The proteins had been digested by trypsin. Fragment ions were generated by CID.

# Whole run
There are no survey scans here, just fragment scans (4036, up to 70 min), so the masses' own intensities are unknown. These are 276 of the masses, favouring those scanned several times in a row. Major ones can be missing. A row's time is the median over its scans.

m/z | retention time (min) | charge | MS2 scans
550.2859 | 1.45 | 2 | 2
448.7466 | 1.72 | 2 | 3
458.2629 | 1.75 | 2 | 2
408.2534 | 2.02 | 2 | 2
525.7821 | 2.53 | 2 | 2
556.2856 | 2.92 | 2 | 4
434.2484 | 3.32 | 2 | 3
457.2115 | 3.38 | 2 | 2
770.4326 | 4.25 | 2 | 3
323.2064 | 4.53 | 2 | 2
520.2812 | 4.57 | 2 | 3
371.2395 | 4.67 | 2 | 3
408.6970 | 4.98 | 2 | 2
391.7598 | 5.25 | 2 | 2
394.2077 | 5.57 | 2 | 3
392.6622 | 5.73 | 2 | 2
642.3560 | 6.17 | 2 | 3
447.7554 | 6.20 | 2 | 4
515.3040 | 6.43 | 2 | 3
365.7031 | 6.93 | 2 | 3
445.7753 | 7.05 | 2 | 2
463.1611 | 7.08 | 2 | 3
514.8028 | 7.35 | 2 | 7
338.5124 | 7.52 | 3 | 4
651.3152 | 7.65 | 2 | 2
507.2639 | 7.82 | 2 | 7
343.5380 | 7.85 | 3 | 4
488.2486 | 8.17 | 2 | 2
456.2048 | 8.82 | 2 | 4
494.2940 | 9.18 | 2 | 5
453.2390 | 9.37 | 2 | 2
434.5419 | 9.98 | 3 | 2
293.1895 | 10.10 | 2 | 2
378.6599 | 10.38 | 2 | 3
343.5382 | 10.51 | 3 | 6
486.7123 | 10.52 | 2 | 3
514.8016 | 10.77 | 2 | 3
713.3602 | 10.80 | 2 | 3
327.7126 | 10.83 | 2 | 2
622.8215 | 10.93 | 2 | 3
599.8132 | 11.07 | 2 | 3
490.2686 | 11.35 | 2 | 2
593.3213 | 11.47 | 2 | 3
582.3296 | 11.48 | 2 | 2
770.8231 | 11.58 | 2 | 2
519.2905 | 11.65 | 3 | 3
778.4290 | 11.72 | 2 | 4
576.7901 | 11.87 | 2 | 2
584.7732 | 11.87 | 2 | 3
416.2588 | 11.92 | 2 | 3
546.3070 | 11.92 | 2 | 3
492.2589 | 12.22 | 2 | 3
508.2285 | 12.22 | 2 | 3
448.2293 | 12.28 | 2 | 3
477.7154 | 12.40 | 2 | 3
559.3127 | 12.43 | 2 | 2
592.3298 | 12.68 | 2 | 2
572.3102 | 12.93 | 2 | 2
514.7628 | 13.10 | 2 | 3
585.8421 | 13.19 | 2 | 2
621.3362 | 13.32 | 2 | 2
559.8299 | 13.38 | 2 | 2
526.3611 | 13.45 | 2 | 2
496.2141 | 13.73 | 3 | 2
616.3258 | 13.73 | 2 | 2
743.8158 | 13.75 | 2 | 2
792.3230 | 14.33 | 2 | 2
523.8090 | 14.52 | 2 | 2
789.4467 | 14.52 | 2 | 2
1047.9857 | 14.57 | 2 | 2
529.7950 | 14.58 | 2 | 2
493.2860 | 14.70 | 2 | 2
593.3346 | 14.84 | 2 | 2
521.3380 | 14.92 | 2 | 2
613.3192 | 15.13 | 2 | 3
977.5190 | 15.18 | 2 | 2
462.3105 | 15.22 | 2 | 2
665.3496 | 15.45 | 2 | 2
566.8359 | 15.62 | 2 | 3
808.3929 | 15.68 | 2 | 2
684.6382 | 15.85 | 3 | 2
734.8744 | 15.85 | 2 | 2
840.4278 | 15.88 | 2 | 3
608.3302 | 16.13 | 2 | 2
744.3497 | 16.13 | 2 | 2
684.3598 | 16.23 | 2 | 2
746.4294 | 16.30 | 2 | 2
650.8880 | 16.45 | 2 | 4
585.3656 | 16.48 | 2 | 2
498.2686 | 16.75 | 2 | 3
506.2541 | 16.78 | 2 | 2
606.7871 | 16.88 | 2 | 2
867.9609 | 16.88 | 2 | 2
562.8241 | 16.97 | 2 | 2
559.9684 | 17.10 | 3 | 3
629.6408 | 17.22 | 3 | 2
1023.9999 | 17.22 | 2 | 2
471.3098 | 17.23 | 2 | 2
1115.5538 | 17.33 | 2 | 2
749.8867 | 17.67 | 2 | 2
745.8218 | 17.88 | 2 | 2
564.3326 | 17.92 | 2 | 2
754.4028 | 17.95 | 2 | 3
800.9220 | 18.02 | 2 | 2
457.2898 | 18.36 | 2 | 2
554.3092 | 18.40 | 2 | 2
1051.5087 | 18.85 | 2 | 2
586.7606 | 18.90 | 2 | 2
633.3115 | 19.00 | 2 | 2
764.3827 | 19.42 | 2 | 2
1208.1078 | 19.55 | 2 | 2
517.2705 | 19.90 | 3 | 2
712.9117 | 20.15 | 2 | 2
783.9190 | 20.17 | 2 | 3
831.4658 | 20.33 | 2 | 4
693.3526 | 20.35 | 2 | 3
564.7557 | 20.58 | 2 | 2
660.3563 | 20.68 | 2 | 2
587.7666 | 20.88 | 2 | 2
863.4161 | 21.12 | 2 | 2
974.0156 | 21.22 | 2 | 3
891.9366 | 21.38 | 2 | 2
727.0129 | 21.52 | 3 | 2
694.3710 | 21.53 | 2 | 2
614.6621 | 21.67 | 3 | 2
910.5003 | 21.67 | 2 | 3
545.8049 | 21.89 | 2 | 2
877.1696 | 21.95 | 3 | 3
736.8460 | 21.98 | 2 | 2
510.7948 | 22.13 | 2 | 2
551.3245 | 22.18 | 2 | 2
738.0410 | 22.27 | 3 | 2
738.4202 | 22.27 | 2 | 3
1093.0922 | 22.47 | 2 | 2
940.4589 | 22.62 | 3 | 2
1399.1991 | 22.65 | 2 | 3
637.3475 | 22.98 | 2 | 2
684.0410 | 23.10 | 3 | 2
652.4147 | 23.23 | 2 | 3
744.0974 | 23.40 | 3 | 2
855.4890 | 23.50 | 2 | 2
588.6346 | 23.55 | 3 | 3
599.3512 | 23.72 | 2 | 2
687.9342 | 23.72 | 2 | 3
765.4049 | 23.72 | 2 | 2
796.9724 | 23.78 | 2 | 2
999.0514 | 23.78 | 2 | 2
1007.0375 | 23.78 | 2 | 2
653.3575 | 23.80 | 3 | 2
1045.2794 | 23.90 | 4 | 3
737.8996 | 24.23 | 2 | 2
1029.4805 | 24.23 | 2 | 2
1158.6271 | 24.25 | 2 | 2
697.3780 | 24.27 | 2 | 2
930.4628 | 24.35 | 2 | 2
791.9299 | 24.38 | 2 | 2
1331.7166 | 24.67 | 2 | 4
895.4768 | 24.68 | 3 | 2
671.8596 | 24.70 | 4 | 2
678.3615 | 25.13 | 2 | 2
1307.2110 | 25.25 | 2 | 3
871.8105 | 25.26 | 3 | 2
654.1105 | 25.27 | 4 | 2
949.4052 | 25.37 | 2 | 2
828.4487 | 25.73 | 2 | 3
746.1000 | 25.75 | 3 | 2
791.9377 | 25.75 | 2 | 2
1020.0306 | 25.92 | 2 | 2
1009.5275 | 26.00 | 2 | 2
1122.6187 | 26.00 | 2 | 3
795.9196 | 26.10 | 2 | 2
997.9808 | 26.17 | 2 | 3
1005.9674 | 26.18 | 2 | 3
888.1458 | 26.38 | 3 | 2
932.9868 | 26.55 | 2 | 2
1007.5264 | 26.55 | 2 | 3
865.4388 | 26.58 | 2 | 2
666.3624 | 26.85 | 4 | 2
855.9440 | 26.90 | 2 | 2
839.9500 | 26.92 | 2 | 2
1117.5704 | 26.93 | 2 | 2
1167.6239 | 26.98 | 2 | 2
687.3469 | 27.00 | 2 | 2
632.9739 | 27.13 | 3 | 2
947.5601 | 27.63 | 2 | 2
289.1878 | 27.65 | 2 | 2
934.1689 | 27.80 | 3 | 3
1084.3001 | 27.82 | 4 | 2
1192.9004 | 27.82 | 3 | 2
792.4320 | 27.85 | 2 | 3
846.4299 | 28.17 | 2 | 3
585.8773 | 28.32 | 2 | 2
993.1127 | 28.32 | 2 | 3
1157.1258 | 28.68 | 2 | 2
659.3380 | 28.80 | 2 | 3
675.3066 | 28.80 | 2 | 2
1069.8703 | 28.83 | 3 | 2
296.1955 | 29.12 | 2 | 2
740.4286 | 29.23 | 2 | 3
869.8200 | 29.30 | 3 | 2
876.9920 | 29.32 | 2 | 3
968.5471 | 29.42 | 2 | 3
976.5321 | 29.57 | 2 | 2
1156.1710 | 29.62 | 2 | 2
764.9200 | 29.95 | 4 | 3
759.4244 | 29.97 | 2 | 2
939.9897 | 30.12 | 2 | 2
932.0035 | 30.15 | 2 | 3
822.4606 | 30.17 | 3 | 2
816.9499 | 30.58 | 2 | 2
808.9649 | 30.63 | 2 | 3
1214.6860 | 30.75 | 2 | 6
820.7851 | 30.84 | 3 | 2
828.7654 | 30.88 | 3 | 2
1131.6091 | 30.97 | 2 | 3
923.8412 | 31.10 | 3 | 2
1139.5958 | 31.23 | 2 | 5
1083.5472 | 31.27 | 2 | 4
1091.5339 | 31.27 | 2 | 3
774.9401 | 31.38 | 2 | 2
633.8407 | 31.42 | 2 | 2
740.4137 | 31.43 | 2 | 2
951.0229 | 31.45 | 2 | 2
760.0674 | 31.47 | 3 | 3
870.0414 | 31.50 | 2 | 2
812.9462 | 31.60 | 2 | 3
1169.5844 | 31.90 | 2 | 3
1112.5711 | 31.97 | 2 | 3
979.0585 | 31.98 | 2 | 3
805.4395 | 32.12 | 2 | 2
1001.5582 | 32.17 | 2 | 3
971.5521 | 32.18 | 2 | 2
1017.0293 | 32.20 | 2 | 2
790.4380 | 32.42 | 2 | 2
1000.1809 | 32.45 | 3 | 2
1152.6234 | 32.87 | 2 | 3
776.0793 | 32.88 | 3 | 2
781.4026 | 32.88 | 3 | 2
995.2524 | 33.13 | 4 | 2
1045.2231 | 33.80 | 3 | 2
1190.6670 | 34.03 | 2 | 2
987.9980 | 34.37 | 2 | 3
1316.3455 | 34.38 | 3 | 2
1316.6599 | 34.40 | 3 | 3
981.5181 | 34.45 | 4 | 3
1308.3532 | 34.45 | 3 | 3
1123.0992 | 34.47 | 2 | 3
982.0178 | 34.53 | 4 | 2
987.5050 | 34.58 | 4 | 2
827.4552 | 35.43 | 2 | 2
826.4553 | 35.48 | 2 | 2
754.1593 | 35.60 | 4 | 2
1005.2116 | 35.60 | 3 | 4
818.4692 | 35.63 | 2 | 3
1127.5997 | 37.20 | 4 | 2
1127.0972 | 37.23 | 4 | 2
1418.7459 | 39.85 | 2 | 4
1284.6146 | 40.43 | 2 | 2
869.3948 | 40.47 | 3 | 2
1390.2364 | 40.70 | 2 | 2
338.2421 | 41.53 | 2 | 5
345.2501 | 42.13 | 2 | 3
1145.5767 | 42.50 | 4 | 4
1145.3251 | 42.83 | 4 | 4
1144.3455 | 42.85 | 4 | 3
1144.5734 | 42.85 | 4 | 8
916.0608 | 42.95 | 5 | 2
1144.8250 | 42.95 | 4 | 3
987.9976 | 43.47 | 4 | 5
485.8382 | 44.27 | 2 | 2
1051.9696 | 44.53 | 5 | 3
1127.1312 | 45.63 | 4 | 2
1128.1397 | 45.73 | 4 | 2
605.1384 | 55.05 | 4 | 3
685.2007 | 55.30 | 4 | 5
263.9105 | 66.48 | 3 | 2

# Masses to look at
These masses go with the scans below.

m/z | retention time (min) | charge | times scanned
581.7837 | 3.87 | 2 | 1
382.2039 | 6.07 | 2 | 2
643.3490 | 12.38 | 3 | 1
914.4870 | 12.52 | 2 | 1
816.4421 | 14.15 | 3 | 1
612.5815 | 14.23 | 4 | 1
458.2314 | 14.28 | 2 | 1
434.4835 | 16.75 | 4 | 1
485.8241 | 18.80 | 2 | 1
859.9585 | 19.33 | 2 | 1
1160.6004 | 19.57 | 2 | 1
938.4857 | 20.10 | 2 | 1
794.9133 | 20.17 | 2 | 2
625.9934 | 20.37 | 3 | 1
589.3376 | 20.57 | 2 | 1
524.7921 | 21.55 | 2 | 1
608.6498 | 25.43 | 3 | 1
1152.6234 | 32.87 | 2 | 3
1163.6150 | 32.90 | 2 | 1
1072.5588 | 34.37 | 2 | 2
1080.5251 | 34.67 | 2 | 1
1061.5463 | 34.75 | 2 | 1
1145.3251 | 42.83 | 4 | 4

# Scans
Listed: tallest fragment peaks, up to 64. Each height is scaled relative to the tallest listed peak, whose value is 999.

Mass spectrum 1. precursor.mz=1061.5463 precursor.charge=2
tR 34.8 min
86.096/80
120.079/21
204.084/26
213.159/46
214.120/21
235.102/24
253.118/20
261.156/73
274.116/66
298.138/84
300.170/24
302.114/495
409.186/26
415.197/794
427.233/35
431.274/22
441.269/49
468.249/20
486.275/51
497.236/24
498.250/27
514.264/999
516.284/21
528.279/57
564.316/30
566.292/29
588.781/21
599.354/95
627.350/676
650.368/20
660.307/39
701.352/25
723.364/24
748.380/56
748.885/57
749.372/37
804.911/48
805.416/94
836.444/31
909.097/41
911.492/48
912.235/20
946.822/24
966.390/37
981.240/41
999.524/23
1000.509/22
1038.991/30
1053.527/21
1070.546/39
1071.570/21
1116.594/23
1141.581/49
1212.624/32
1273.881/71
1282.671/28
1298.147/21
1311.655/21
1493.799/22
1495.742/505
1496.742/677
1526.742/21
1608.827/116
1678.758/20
Interpretation: DWLVIPDAAAAYIYEAVNK
Posterior probability: 99%
Assigned peaks: 261.16 -> y(2) | 723.36 -> y(6) | 836.44 -> y(7) | 999.52 -> y(8) | 1070.55 -> y(9) | 1141.58 -> y(10) | 1212.62 -> y(11) | 1495.74 -> y(14) | 748.38 -> y(14)++ | 1608.83 -> y(15) | 804.91 -> y(15)++ | 302.11 -> b(2) | 415.20 -> b(3) | 514.26 -> b(4) | 627.35 -> b(5) | 1053.53 -> y(9)-NH3 | 274.12 -> a(2) | 599.35 -> a(5) | 213.16 -> internal LV | 214.12 -> internal VN | 300.17 -> internal WL | 497.24 -> internal PDAAAA | 86.10 -> L/I immonium | 748.89 -> y(14)++ 13C | 805.42 -> y(15)++ 13C | 1496.74 -> y(14) 13C

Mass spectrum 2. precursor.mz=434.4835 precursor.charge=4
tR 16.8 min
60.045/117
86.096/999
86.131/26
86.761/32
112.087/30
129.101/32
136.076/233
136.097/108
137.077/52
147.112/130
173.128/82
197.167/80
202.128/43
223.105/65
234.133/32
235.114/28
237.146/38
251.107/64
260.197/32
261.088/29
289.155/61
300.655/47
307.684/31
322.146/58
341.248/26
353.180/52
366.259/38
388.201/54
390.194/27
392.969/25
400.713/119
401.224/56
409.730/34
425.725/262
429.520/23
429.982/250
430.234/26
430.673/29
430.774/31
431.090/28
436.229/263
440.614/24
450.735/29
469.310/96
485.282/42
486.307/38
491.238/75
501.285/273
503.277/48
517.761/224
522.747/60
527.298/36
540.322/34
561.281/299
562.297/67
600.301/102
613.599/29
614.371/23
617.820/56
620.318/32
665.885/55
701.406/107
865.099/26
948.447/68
Interpretation: KVC[+57.0215]LLSYASLC[+57.0215]HKR
Posterior probability: 99%
Assigned peaks: 600.30 -> y(4) | 300.66 -> y(4)++ | 400.71 -> y(6)++ | 436.23 -> y(7)++ | 517.76 -> y(8)++ | 561.28 -> y(9)++ | 617.82 -> y(10)++ | 388.20 -> b(3) | 501.29 -> b(4) | 614.37 -> b(5) | 307.68 -> b(5)++ | 701.41 -> b(6) | 429.98 -> precursor-H2O++++ | 430.23 -> precursor-NH3++++ | 60.05 -> S immonium | 86.10 -> L/I immonium | 112.09 -> R-NH3 immonium | 136.08 -> Y immonium | 137.08 -> Y immonium 13C

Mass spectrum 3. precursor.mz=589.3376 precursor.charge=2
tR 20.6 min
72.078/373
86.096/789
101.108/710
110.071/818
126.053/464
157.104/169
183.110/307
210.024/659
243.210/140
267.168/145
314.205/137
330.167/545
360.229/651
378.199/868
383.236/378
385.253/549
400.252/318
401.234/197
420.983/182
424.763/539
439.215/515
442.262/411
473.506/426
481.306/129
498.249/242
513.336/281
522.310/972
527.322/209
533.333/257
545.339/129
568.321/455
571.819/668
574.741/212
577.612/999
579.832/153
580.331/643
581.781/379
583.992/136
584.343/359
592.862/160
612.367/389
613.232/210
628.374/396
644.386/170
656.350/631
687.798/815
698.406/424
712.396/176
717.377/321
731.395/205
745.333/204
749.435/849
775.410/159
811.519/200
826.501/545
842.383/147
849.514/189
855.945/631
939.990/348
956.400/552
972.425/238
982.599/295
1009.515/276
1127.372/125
Interpretation: ESLVNLHLPR
Posterior probability: 95%
Assigned peaks: 385.25 -> y(3) | 522.31 -> y(4) | 749.44 -> y(6) | 424.76 -> y(7)++ | 481.31 -> y(8)++ | 330.17 -> b(3) | 656.35 -> b(6) | 775.41 -> b(7)-H2O | 580.33 -> precursor-H2O++ | 72.08 -> V immonium | 86.10 -> L/I immonium | 110.07 -> H immonium

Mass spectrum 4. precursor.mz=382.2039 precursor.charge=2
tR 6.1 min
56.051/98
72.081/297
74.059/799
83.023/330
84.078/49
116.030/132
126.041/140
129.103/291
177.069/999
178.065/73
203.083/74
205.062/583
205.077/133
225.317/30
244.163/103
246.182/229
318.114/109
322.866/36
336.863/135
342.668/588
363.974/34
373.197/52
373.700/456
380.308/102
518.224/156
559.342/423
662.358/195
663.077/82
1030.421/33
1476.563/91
Interpretation: TCDVVVK
Posterior probability: 85%
Assigned peaks: 246.18 -> y(2) | 559.34 -> y(5) | 662.36 -> y(6) | 205.06 -> b(2) | 518.22 -> b(5) | 129.10 -> y(1)-H2O | 74.06 -> a(1) | 177.07 -> a(2) | 373.20 -> precursor-H2O++ | 72.08 -> V immonium

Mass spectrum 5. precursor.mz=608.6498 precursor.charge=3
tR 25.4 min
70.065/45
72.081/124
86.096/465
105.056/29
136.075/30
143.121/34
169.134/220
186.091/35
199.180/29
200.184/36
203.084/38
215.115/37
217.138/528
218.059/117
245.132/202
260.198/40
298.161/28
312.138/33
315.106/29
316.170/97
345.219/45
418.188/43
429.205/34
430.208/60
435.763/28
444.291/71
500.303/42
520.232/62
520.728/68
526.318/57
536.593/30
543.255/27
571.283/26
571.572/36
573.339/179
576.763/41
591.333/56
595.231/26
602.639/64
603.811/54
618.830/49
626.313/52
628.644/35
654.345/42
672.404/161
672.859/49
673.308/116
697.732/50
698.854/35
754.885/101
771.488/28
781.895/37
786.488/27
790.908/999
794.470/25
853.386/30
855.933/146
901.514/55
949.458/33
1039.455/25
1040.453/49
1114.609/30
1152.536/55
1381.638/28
Interpretation: LMANSAGSVADLVEVGIR with a sodium ion in place of a proton (+21.982 Da) (unlocalised)
Posterior probability: 90%
Assigned peaks: 345.22 -> y(3) | 444.29 -> y(4) | 573.34 -> y(5) | 672.40 -> y(6) | 618.83 -> y(12)++ | 654.35 -> y(13)++ | 754.89 -> y(15)++ | 855.93 -> y(17)++ | 245.13 -> b(2) | 316.17 -> b(3) | 430.21 -> b(4) | 1039.46 -> b(11) | 1152.54 -> b(12) | 781.90 -> y(16)-NH3++ | 298.16 -> b(3)-H2O | 217.14 -> a(2) | 602.64 -> precursor-H2O+++ | 203.08 -> internal MA | 72.08 -> V immonium | 86.10 -> L/I immonium

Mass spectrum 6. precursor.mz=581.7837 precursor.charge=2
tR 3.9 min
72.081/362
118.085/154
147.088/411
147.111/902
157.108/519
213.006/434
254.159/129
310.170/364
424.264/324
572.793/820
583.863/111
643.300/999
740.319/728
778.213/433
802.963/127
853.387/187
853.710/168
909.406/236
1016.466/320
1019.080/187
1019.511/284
Interpretation: RPPNC[+57.0215]DIYK
Posterior probability: 90%
Assigned peaks: 147.11 -> y(1) | 310.17 -> y(2) | 909.41 -> y(7) | 254.16 -> b(2) | 740.32 -> b(6) | 853.39 -> b(7) | 1016.47 -> b(8) | 572.79 -> precursor-H2O++

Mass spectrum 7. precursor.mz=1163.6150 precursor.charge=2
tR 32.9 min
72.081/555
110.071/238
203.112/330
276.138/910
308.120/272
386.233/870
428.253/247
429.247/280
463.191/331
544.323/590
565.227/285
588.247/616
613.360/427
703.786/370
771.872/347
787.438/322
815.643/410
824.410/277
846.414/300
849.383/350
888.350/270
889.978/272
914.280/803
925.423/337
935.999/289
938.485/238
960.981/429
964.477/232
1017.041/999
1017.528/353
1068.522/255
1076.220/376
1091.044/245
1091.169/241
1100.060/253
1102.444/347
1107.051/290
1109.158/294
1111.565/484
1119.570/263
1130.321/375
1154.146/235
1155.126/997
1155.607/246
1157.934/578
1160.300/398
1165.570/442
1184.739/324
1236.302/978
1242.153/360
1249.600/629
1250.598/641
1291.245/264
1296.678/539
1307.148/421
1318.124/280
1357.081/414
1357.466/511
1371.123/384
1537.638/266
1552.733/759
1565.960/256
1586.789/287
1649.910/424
Interpretation: PSGPSRPPAPRPQSWPSARAAR
Posterior probability: 25%
Other possibilities: GSLQYQFGSELLQLPVHLFK with a sodium ion in place of a proton (+21.982 Da) (unlocalised) (20%)
Different peptides fit this precursor.
Assigned peaks under the best match: 544.32 -> y(5) | 613.36 -> y(6)-H2O | 1111.57 -> y(10)-H2O | 1155.13 -> precursor-NH3++

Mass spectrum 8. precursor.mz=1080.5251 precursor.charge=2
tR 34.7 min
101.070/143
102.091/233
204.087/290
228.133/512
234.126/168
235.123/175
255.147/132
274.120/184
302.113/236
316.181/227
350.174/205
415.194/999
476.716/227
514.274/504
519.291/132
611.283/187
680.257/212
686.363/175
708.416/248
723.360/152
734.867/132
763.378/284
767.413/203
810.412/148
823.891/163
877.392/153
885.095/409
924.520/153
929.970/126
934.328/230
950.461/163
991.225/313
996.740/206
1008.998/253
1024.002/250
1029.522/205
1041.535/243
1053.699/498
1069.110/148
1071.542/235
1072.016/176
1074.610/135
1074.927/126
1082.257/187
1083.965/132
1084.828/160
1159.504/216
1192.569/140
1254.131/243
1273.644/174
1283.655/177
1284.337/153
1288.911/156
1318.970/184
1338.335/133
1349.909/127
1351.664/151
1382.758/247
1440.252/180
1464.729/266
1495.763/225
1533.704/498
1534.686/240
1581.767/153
Interpretation: DWLVIPDAAAAYIYEAVNK and a potassium ion in place of a proton (+37.956 Da), position not fixed by the fragments
Posterior probability: 35%
Assigned peaks: 723.36 -> y(6) | 1283.66 -> y(12) | 1533.70 -> y(14) | 823.89 -> y(15)++ | 929.97 -> y(17)++ | 302.11 -> b(2) | 415.19 -> b(3) | 514.27 -> b(4) | 877.39 -> b(7) | 274.12 -> a(2) | 1072.02 -> precursor-NH3++

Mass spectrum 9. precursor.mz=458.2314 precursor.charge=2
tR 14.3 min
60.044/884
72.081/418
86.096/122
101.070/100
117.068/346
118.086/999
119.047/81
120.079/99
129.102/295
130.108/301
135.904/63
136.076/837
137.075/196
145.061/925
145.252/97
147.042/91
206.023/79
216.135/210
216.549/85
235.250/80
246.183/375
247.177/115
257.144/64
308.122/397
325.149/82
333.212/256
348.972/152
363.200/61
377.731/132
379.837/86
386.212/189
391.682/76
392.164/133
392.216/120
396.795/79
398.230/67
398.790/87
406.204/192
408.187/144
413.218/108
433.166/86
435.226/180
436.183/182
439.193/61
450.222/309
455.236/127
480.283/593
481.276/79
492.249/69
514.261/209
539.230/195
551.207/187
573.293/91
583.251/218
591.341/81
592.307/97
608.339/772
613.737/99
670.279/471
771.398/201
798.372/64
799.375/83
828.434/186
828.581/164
Interpretation: SGYQFSKV
Posterior probability: 99%
Assigned peaks: 118.09 -> y(1) | 246.18 -> y(2) | 333.21 -> y(3) | 480.28 -> y(4) | 608.34 -> y(5) | 771.40 -> y(6) | 386.21 -> y(6)++ | 828.43 -> y(7) | 145.06 -> b(2) | 308.12 -> b(3) | 436.18 -> b(4) | 583.25 -> b(5) | 670.28 -> b(6) | 798.37 -> b(7) | 406.20 -> y(7)-NH3++ | 60.04 -> a(1) | 117.07 -> a(2) | 408.19 -> a(4) | 216.14 -> internal SK | 363.20 -> internal FSK | 439.19 -> internal YQF | 72.08 -> V immonium | 101.07 -> Q immonium | 120.08 -> F immonium | 136.08 -> Y immonium

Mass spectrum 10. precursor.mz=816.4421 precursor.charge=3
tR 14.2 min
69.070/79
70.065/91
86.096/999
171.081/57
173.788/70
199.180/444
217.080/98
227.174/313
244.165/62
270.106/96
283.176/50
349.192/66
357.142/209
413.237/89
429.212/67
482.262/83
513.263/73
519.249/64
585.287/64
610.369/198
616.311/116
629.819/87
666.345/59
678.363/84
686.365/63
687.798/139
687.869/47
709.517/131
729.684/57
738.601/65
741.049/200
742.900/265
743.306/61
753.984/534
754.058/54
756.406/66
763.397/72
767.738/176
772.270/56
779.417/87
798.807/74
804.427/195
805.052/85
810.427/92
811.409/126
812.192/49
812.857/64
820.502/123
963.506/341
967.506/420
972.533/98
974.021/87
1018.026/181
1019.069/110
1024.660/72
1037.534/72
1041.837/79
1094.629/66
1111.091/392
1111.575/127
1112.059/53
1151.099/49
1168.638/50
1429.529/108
Interpretation: IIDATSSGPKEEKKPSLYENIK
Posterior probability: 90%
Assigned peaks: 666.35 -> y(5) | 779.42 -> y(6) | 963.51 -> y(8) | 482.26 -> y(8)++ | 967.51 -> y(17)++ | 1018.03 -> y(18)++ | 1111.09 -> y(20)++ | 741.05 -> y(20)+++ | 227.17 -> b(2) | 413.24 -> b(4) | 742.90 -> b(14)++ | 1037.53 -> b(19)++ | 1151.10 -> b(21)++ | 199.18 -> a(2) | 810.43 -> precursor-H2O+++ | 283.18 -> internal GPK | 70.07 -> P immonium | 86.10 -> L/I immonium

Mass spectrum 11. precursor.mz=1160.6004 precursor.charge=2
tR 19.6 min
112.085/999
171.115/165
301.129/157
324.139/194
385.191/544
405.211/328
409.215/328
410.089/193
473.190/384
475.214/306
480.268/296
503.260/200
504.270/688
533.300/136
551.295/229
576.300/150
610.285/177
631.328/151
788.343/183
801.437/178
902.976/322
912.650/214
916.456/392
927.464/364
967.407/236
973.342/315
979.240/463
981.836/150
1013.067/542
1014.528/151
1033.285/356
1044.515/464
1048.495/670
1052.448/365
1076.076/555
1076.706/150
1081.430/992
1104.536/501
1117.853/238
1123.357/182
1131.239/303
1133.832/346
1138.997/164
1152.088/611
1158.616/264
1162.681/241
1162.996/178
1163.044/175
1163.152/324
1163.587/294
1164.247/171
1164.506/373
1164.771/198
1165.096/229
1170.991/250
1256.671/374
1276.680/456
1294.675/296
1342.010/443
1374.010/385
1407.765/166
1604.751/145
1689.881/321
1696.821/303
Interpretation: AVAFQNPQAHVIENLHAAAYR
Posterior probability: 90%
Assigned peaks: 409.22 -> y(3) | 551.30 -> y(5) | 801.44 -> y(7) | 1044.52 -> y(9) | 1256.67 -> y(11) | 1689.88 -> y(15) | 171.12 -> b(2) | 631.33 -> b(6) | 927.46 -> b(9) | 1163.59 -> b(11) | 1276.68 -> b(12) | 1152.09 -> precursor-NH3++

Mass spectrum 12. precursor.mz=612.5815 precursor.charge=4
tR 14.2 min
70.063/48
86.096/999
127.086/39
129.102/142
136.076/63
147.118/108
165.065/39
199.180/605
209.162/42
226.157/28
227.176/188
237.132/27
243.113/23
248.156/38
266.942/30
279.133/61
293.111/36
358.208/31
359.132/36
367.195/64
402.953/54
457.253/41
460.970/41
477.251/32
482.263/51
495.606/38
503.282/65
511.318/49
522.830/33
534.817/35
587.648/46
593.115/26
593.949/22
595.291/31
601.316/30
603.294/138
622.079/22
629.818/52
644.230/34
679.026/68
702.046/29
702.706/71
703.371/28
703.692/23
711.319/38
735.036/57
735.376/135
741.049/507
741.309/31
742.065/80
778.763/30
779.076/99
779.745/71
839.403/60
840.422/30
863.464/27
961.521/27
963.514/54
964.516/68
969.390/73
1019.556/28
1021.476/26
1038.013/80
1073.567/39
Same neutral mass as scan 10, at another charge and at about the same time. Shared peaks include that scan's b(2), y(8), y(8)++ and y(20)+++.
Interpretation: IIDATSSGPKEEKKPSLYENIK
Posterior probability: 90%
Assigned peaks: 503.28 -> y(4) | 963.51 -> y(8) | 482.26 -> y(8)++ | 679.03 -> y(18)+++ | 702.71 -> y(19)+++ | 741.05 -> y(20)+++ | 227.18 -> b(2) | 601.32 -> b(6) | 495.61 -> b(14)+++ | 129.10 -> y(1)-H2O | 209.16 -> b(2)-H2O | 477.25 -> b(10)-NH3++ | 964.52 -> b(18)-NH3++ | 199.18 -> a(2) | 226.16 -> internal PK | 293.11 -> internal YE | 70.06 -> P immonium | 86.10 -> L/I immonium | 136.08 -> Y immonium

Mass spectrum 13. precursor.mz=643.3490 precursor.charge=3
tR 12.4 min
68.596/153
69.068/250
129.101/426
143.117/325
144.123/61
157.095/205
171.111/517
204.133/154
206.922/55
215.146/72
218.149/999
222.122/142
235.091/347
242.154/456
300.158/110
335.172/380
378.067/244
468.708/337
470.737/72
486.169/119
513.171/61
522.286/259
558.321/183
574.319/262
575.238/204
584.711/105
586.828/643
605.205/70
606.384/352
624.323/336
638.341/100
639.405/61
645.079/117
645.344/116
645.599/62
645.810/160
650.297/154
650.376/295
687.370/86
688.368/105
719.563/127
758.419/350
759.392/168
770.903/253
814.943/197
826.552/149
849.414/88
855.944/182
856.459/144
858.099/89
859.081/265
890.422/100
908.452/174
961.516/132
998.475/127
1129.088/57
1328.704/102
Interpretation: GIEIGTKGEKDIEKPDAK
Posterior probability: 90%
Assigned peaks: 218.15 -> y(2) | 558.32 -> y(5) | 687.37 -> y(6) | 522.29 -> y(9)++ | 814.94 -> y(15)++ | 171.11 -> b(2) | 300.16 -> b(3) | 855.94 -> b(16)++ | 129.10 -> y(1)-H2O | 143.12 -> a(2)

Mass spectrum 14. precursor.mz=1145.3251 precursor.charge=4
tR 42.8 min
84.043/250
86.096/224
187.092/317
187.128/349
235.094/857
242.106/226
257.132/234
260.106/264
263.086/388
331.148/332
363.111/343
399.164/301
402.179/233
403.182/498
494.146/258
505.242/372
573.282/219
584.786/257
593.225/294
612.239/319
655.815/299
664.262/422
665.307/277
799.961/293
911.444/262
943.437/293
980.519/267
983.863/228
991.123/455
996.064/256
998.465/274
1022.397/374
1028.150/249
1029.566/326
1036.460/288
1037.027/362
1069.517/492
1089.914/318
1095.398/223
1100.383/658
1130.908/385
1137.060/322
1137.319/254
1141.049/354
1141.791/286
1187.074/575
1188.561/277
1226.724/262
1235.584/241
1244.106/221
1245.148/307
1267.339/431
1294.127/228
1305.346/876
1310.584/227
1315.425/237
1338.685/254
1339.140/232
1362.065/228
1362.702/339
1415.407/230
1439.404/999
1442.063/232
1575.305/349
Interpretation: AVDSAM[+15.9949]ELLFLDTFKHPSAEQSSHIDVVRFPCVVYINEVR
Posterior probability: 45%
Assigned peaks: 1338.69 -> y(11) | 1029.57 -> y(17)++ | 1245.15 -> y(21)++ | 1141.05 -> precursor-NH3++++ | 84.04 -> E-H2O immonium | 86.10 -> L/I immonium

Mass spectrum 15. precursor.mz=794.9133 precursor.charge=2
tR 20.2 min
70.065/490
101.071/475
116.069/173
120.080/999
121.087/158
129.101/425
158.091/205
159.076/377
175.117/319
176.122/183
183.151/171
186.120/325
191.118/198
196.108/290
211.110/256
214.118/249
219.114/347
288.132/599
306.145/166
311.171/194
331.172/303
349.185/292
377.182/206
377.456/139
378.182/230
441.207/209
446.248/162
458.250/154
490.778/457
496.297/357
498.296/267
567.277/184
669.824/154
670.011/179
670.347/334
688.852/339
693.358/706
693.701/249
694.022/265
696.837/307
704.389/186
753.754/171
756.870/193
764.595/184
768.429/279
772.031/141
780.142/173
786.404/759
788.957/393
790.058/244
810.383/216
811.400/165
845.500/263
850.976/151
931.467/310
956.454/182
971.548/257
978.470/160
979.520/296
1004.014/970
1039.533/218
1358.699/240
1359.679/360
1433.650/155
Interpretation: not identified

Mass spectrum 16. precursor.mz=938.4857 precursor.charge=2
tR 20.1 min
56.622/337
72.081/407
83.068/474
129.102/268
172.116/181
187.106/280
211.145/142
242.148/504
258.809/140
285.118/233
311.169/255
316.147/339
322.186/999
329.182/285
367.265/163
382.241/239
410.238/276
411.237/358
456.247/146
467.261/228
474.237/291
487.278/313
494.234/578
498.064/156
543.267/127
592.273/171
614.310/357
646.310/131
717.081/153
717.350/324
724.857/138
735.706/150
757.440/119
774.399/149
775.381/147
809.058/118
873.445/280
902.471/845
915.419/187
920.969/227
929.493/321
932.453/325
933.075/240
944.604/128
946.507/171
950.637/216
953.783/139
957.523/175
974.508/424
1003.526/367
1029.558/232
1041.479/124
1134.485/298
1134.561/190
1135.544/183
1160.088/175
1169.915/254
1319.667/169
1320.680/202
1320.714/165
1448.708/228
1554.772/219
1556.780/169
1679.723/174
Interpretation: AAVSVEGKMTPPLTGDFR
Posterior probability: 99%
Assigned peaks: 322.19 -> y(2) | 494.23 -> y(4) | 902.47 -> y(8) | 1003.53 -> y(9) | 1134.56 -> y(10) | 1319.67 -> y(12) | 1448.71 -> y(13) | 724.86 -> y(13)++ | 774.40 -> y(14)++ | 242.15 -> b(3) | 329.18 -> b(4) | 614.31 -> b(7) | 873.45 -> b(9) | 974.51 -> b(10) | 1554.77 -> b(16) | 311.17 -> b(4)-H2O | 410.24 -> b(5)-H2O | 929.49 -> precursor-H2O++ | 187.11 -> internal VS | 211.15 -> internal PL | 316.15 -> internal SVE | 72.08 -> V immonium | 1320.68 -> y(12) 13C

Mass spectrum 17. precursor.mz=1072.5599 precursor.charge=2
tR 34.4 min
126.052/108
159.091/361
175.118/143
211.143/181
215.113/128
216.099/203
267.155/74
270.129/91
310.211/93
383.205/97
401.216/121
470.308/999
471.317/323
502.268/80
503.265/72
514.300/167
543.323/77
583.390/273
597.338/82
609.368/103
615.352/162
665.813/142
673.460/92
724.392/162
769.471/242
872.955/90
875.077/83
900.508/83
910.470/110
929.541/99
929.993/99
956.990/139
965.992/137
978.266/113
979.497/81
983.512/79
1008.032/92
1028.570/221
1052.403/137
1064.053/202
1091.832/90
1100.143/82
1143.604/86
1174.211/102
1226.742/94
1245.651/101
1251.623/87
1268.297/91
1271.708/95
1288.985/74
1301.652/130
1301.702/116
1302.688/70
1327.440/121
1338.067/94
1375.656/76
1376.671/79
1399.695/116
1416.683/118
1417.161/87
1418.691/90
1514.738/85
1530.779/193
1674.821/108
Interpretation: TLWTILDGTDQMWLPVVR
Posterior probability: 99%
Assigned peaks: 175.12 -> y(1) | 470.31 -> y(4) | 583.39 -> y(5) | 769.47 -> y(6) | 900.51 -> y(7) | 1028.57 -> y(8) | 1143.60 -> y(9) | 1301.65 -> y(11) | 1416.68 -> y(12) | 401.22 -> b(3) | 502.27 -> b(4) | 615.35 -> b(5) | 1375.66 -> b(12) | 1674.82 -> b(14) | 1399.70 -> y(12)-NH3 | 956.99 -> y(16)-NH3++ | 383.21 -> b(3)-H2O | 597.34 -> b(5)-H2O | 983.51 -> b(9)-H2O | 1064.05 -> precursor-NH3++ | 211.14 -> internal LP | 310.21 -> internal LPV | 514.30 -> internal LWTI | 159.09 -> W immonium

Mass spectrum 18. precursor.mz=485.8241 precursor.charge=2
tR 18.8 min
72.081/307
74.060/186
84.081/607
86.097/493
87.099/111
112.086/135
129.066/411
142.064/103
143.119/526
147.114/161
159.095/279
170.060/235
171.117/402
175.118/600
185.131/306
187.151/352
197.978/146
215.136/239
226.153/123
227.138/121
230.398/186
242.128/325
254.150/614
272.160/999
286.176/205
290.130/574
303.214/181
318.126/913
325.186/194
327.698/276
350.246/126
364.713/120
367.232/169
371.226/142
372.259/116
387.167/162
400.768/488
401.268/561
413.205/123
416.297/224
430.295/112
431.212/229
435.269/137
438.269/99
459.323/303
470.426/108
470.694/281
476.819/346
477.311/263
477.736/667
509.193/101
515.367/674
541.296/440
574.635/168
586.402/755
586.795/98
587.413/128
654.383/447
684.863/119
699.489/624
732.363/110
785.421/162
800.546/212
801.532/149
Interpretation: GLTLAVLKR
Posterior probability: 99%
Assigned peaks: 175.12 -> y(1) | 303.21 -> y(2) | 416.30 -> y(3) | 515.37 -> y(4) | 586.40 -> y(5) | 699.49 -> y(6) | 350.25 -> y(6)++ | 400.77 -> y(7)++ | 272.16 -> b(3) | 254.15 -> b(3)-H2O | 367.23 -> b(4)-H2O | 438.27 -> b(5)-H2O | 143.12 -> a(2) | 476.82 -> precursor-H2O++ | 477.31 -> precursor-NH3++ | 286.18 -> internal TLA | 72.08 -> V immonium | 74.06 -> T immonium | 84.08 -> K-NH3 immonium | 86.10 -> L/I immonium | 112.09 -> R-NH3 immonium

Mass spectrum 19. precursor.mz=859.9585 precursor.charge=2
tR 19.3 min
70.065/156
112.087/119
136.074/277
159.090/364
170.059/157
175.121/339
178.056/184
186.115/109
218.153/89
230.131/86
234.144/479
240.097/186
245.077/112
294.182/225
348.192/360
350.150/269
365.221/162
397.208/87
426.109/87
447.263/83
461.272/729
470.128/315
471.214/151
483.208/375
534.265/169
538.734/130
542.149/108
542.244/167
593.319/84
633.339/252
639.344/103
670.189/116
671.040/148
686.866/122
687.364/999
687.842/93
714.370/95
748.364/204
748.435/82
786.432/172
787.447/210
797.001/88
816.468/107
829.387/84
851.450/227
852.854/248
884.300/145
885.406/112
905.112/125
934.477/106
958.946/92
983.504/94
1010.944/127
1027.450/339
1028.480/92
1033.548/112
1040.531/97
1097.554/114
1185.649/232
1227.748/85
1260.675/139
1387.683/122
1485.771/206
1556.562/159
Interpretation: ALYWVDGKVPEQVSK
Posterior probability: 99%
Assigned peaks: 234.14 -> y(2) | 461.27 -> y(4) | 687.36 -> y(6) | 786.43 -> y(7) | 1185.65 -> y(11) | 593.32 -> y(11)++ | 348.19 -> b(3) | 534.27 -> b(4) | 633.34 -> b(5) | 748.36 -> b(6) | 1485.77 -> b(13) | 851.45 -> precursor-NH3++ | 350.15 -> internal YW | 70.07 -> P immonium | 136.07 -> Y immonium | 159.09 -> W immonium

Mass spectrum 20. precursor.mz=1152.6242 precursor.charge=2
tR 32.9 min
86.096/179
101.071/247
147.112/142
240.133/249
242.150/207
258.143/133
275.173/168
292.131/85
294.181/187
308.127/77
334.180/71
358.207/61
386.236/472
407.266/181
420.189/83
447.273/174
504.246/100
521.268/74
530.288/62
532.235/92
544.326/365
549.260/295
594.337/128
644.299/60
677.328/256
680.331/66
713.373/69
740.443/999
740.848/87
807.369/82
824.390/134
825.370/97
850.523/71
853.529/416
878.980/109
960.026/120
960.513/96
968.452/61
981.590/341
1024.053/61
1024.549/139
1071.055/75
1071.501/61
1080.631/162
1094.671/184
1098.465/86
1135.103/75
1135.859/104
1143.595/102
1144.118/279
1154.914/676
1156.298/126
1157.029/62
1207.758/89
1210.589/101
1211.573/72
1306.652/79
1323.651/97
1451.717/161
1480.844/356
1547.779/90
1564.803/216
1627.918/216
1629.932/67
Interpretation: GSLQYQFGSELLQLPVHLFK
Posterior probability: 99%
Assigned peaks: 147.11 -> y(1) | 294.18 -> y(2) | 407.27 -> y(3) | 544.33 -> y(4) | 740.44 -> y(6) | 853.53 -> y(7) | 981.59 -> y(8) | 1094.67 -> y(9) | 1207.76 -> y(10) | 1480.84 -> y(13) | 1627.92 -> y(14) | 960.03 -> y(16)++ | 1024.05 -> y(17)++ | 258.14 -> b(3) | 549.26 -> b(5) | 677.33 -> b(6) | 824.39 -> b(7) | 968.45 -> b(9) | 1210.59 -> b(11) | 1323.65 -> b(12) | 1451.72 -> b(13) | 1564.80 -> b(14) | 240.13 -> b(3)-H2O | 532.24 -> b(5)-NH3 | 807.37 -> b(7)-NH3 | 1306.65 -> b(12)-NH3 | 1547.78 -> b(14)-NH3 | 1071.06 -> b(19)-NH3++ | 521.27 -> a(5) | 1143.60 -> precursor-H2O++ | 1144.12 -> precursor-NH3++ | 242.15 -> internal LQ | 292.13 -> internal QY | 420.19 -> internal QYQ | 447.27 -> internal LPVH | 594.34 -> internal PVHLF | 86.10 -> L/I immonium | 101.07 -> Q immonium | 1024.55 -> y(17)++ 13C

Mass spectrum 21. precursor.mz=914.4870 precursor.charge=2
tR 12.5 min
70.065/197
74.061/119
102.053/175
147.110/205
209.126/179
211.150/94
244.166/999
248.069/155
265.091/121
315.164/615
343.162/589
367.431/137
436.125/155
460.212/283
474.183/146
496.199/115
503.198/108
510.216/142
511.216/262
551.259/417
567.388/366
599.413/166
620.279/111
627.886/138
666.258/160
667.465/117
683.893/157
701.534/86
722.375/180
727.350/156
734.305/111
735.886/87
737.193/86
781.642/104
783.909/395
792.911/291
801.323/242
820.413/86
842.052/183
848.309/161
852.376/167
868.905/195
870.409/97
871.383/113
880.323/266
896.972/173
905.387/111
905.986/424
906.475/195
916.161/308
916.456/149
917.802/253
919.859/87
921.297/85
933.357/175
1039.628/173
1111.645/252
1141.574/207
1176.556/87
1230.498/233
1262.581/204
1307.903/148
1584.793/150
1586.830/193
Interpretation: NTEEVDTEKKSPILPK
Posterior probability: 90%
Assigned peaks: 147.11 -> y(1) | 244.17 -> y(2) | 567.39 -> y(5) | 474.18 -> b(4) | 1584.79 -> b(14) | 792.91 -> b(14)++ | 783.91 -> b(14)-H2O++ | 905.99 -> precursor-NH3++ | 70.07 -> P immonium | 74.06 -> T immonium

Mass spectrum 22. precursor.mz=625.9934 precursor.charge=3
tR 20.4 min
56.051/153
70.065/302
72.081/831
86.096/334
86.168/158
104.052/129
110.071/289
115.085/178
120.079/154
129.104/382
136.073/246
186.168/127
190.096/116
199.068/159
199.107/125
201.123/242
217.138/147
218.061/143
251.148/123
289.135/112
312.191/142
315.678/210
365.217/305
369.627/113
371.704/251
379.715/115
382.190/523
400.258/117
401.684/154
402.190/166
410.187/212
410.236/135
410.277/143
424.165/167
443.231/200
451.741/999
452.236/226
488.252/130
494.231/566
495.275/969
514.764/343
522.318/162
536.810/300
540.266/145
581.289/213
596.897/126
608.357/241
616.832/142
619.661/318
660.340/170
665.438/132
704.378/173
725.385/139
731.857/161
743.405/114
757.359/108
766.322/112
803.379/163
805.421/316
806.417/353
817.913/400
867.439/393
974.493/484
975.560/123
Interpretation: AAVSVEGKMTPPLTGDFR
Posterior probability: 90%
Assigned peaks: 494.23 -> y(4) | 805.42 -> y(7) | 451.74 -> y(8)++ | 660.34 -> y(12)++ | 817.91 -> y(15)++ | 867.44 -> y(16)++ | 371.70 -> b(8)++ | 974.49 -> b(10) | 289.14 -> y(5)-H2O++ | 443.23 -> y(8)-NH3++ | 410.24 -> b(5)-H2O | 725.39 -> b(8)-NH3 | 115.09 -> a(2) | 312.19 -> internal PLT | 581.29 -> internal PPLTGD | 70.07 -> P immonium | 72.08 -> V immonium | 86.10 -> L/I immonium | 104.05 -> M immonium | 120.08 -> F immonium

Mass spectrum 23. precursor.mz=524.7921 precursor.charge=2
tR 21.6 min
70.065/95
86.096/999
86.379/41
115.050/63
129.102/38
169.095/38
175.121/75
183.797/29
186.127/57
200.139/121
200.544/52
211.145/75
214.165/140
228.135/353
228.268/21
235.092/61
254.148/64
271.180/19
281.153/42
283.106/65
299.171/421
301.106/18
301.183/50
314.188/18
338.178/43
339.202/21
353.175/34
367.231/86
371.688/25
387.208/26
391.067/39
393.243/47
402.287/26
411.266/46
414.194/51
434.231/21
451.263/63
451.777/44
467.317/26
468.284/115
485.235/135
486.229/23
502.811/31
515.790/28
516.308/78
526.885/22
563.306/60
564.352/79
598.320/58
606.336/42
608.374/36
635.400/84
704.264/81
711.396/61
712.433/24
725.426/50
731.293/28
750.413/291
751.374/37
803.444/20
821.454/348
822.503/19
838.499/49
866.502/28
Interpretation: GGIADALLYR
Posterior probability: 99%
Assigned peaks: 175.12 -> y(1) | 338.18 -> y(2) | 451.26 -> y(3) | 564.35 -> y(4) | 750.41 -> y(6) | 821.45 -> y(7) | 115.05 -> b(2) | 228.14 -> b(3) | 299.17 -> b(4) | 414.19 -> b(5) | 485.24 -> b(6) | 598.32 -> b(7) | 711.40 -> b(8) | 434.23 -> y(3)-NH3 | 803.44 -> y(7)-H2O | 200.14 -> a(3) | 515.79 -> precursor-H2O++ | 86.10 -> L/I immonium

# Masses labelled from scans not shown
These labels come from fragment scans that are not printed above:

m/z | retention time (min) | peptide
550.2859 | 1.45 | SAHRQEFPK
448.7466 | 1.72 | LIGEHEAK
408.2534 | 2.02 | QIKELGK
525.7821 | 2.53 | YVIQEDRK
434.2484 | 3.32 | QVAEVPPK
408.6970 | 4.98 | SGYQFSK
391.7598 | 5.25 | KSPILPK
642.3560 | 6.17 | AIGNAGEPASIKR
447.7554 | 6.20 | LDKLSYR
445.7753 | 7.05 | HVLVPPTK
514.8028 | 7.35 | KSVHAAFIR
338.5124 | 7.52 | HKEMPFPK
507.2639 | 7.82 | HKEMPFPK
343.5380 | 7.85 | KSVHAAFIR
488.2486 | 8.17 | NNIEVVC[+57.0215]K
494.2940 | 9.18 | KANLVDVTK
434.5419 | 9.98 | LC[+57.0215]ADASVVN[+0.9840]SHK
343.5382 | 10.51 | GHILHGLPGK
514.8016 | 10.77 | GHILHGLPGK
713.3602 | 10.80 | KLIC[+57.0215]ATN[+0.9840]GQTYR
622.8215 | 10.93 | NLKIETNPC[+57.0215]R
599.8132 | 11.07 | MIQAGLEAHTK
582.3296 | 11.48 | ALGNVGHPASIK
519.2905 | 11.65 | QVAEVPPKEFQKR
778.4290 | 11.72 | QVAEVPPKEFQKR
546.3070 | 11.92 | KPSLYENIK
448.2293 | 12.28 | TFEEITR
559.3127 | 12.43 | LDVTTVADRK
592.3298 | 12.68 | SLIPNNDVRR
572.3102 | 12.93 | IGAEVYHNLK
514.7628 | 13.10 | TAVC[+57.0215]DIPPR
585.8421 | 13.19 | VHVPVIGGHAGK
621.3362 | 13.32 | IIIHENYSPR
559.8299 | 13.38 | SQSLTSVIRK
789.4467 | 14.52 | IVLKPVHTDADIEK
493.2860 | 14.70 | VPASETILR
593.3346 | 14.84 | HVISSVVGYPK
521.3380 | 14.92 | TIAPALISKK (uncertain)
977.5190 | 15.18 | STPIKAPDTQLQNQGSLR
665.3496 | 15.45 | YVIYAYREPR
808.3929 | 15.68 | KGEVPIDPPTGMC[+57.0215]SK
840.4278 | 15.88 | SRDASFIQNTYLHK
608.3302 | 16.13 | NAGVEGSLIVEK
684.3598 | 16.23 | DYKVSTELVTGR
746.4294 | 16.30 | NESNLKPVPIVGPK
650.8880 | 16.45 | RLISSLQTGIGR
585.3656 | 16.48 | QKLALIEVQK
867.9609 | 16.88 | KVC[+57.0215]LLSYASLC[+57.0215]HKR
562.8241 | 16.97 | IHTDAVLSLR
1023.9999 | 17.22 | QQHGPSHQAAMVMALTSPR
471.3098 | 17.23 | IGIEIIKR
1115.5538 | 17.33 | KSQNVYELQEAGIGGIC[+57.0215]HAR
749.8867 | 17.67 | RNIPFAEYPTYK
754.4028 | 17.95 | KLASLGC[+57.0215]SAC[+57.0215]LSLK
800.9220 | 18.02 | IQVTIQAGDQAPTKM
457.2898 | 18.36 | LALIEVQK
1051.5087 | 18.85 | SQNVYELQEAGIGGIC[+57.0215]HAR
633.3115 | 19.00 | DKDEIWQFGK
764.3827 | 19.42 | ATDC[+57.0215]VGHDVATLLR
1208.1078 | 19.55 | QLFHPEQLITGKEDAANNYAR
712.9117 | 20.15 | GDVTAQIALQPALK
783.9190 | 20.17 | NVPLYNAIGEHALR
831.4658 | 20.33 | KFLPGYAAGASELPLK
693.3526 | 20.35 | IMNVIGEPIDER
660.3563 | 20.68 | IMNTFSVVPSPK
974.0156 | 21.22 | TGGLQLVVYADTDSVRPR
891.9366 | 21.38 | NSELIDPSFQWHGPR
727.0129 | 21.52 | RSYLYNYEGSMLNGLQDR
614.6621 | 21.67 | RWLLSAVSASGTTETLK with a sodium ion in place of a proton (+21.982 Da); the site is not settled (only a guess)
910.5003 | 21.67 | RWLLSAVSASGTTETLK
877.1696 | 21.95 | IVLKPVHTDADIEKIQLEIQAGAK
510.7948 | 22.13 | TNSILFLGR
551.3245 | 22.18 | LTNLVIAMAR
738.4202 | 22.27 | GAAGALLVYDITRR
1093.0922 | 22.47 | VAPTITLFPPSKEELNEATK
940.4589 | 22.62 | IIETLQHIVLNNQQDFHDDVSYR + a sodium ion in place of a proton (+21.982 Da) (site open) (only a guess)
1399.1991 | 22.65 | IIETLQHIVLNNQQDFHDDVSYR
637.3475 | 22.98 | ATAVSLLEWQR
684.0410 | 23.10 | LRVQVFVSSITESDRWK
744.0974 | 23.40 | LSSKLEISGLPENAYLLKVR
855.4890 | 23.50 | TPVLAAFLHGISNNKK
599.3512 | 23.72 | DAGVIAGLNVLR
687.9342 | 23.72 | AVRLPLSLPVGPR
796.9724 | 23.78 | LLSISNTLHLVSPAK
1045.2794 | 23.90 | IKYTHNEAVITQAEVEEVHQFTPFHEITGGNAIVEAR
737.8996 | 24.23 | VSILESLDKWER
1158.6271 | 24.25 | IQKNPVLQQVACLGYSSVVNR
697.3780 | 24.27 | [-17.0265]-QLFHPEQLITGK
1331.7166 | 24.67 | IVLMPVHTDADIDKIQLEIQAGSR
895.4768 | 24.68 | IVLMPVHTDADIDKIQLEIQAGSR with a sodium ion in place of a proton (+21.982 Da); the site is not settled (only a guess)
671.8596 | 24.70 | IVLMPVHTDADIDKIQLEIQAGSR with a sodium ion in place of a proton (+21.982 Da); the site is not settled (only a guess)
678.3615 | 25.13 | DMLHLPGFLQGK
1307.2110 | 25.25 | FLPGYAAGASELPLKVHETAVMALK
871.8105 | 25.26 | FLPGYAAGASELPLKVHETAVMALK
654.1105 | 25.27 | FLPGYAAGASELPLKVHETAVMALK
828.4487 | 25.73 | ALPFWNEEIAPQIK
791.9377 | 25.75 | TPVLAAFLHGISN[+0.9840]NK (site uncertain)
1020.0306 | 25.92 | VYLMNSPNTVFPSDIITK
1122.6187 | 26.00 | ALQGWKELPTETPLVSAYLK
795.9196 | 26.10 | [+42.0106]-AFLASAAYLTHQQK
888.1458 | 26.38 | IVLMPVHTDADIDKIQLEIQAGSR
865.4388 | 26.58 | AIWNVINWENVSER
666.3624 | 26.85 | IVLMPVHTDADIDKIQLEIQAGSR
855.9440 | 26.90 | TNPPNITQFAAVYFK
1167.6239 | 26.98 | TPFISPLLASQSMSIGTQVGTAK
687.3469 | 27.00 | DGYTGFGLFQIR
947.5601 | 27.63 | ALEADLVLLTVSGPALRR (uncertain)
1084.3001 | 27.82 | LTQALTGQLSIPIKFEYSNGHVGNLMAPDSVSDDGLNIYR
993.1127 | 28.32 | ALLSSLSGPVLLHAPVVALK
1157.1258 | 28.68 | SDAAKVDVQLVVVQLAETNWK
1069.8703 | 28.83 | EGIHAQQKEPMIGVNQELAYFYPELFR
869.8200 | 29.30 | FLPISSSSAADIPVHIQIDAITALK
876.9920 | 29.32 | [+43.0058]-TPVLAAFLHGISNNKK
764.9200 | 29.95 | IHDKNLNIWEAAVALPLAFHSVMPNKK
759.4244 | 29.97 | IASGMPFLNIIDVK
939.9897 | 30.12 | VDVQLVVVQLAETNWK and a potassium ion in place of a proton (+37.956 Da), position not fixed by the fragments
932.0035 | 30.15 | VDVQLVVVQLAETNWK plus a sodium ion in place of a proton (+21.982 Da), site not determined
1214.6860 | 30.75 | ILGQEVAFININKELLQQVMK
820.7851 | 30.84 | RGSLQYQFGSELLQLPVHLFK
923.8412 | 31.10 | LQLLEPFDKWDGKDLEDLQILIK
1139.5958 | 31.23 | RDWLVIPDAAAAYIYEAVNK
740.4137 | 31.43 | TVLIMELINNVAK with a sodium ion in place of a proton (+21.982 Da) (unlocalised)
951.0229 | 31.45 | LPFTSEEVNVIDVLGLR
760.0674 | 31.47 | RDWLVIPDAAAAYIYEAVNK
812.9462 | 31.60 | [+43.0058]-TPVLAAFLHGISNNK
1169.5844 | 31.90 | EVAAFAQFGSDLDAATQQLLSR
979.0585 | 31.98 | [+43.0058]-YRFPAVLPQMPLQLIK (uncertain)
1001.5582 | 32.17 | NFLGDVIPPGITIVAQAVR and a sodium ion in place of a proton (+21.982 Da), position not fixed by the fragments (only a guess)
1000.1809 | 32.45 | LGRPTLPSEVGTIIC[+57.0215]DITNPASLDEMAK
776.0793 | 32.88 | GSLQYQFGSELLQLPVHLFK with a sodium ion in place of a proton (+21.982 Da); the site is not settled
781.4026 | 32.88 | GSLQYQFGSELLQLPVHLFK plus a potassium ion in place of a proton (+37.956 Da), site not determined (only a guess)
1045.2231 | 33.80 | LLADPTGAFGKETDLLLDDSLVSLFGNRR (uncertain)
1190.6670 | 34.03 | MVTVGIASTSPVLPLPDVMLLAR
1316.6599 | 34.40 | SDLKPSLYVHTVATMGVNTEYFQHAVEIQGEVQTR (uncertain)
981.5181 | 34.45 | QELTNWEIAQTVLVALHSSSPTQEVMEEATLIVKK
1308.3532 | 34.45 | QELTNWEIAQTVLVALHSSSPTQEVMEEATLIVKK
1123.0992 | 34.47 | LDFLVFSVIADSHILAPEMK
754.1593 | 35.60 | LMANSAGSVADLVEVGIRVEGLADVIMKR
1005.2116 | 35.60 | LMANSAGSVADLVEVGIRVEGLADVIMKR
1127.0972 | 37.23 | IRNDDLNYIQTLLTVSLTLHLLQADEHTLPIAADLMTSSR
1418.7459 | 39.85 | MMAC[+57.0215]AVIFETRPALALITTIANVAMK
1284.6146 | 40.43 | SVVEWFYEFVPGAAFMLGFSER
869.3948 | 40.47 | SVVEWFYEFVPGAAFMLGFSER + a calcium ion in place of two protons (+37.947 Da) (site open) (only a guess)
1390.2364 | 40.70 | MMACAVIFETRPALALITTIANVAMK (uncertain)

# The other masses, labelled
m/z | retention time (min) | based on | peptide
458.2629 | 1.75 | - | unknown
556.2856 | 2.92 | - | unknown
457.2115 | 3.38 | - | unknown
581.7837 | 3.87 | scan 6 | RPPNC[+57.0215]DIYK
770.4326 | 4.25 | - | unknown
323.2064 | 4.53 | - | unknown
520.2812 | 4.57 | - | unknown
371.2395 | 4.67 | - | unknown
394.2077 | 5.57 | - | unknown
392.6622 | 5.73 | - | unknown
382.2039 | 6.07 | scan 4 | TCDVVVK
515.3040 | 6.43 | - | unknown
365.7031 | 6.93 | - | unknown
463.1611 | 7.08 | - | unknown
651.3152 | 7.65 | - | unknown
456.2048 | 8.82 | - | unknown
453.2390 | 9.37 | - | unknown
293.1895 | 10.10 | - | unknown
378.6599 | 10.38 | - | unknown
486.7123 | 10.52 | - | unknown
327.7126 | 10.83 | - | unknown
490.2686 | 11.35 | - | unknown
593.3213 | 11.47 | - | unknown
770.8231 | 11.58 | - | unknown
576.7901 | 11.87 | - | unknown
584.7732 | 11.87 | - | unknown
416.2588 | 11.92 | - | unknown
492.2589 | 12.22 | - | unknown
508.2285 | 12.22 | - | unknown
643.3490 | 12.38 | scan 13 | GIEIGTKGEKDIEKPDAK
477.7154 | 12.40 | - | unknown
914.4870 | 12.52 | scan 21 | NTEEVDTEKKSPILPK
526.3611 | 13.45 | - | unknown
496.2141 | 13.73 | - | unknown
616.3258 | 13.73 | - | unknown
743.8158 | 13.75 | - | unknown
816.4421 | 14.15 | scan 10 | IIDATSSGPKEEKKPSLYENIK
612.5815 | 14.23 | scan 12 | IIDATSSGPKEEKKPSLYENIK
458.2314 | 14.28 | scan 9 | SGYQFSKV
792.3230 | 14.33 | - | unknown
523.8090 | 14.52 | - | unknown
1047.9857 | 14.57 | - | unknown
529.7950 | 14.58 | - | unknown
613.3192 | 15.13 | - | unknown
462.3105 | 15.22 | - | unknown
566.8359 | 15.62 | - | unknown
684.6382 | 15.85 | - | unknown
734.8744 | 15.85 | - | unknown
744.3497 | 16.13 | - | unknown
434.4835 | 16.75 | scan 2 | KVC[+57.0215]LLSYASLC[+57.0215]HKR
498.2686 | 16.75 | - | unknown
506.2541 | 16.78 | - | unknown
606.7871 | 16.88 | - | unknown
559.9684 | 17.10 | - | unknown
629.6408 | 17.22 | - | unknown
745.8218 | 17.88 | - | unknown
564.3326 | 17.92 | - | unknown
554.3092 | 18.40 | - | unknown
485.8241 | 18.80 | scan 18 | GLTLAVLKR
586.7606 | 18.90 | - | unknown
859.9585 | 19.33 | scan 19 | ALYWVDGKVPEQVSK
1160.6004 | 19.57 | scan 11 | AVAFQNPQAHVIENLHAAAYR
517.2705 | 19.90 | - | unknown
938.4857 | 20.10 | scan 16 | AAVSVEGKMTPPLTGDFR
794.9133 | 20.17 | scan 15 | unknown
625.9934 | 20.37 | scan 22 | AAVSVEGKMTPPLTGDFR
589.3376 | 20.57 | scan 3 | ESLVNLHLPR
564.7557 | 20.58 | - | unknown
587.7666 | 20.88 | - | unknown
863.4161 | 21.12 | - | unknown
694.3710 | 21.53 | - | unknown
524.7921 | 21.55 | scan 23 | GGIADALLYR
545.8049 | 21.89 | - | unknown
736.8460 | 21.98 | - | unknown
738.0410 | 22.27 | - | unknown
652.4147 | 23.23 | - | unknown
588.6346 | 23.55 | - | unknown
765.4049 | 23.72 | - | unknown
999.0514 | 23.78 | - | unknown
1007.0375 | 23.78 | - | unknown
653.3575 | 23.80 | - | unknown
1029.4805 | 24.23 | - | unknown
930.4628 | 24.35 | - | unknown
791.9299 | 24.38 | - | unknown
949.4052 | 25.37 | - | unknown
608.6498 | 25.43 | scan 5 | LMANSAGSVADLVEVGIR + a sodium ion in place of a proton (+21.982 Da) (site open)
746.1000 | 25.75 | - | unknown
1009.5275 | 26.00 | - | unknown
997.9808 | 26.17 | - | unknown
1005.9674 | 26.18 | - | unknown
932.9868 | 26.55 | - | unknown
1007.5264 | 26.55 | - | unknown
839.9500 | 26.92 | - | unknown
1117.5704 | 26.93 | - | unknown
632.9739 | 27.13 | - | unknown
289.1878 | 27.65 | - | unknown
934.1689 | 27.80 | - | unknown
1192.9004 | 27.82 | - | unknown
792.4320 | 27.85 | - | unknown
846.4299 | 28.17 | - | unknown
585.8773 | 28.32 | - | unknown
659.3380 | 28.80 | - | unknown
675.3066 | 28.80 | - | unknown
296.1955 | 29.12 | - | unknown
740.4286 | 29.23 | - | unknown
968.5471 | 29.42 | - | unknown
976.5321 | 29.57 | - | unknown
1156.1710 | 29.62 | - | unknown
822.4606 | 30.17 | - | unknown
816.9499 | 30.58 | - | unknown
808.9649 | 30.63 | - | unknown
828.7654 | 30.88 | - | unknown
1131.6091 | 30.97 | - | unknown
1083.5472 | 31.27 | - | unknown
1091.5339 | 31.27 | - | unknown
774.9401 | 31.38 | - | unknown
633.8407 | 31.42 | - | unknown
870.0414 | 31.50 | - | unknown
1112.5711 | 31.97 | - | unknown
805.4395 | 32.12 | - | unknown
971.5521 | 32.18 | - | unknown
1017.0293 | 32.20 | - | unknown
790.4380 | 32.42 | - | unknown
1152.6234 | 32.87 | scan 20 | GSLQYQFGSELLQLPVHLFK
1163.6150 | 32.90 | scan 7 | PSGPSRPPAPRPQSWPSARAAR (only a guess)
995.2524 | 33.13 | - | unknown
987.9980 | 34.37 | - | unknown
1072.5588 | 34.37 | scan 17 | TLWTILDGTDQMWLPVVR
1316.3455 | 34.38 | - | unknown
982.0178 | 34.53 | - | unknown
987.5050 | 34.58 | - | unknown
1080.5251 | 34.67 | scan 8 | DWLVIPDAAAAYIYEAVNK + a potassium ion in place of a proton (+37.956 Da) (site open) (only a guess)
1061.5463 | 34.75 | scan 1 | DWLVIPDAAAAYIYEAVNK
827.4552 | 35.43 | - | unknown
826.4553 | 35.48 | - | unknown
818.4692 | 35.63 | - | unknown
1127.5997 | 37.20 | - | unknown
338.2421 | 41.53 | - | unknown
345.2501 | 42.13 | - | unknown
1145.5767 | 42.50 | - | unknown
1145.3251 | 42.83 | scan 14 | AVDSAM[+15.9949]ELLFLDTFKHPSAEQSSHIDVVRFPCVVYINEVR (only a guess)
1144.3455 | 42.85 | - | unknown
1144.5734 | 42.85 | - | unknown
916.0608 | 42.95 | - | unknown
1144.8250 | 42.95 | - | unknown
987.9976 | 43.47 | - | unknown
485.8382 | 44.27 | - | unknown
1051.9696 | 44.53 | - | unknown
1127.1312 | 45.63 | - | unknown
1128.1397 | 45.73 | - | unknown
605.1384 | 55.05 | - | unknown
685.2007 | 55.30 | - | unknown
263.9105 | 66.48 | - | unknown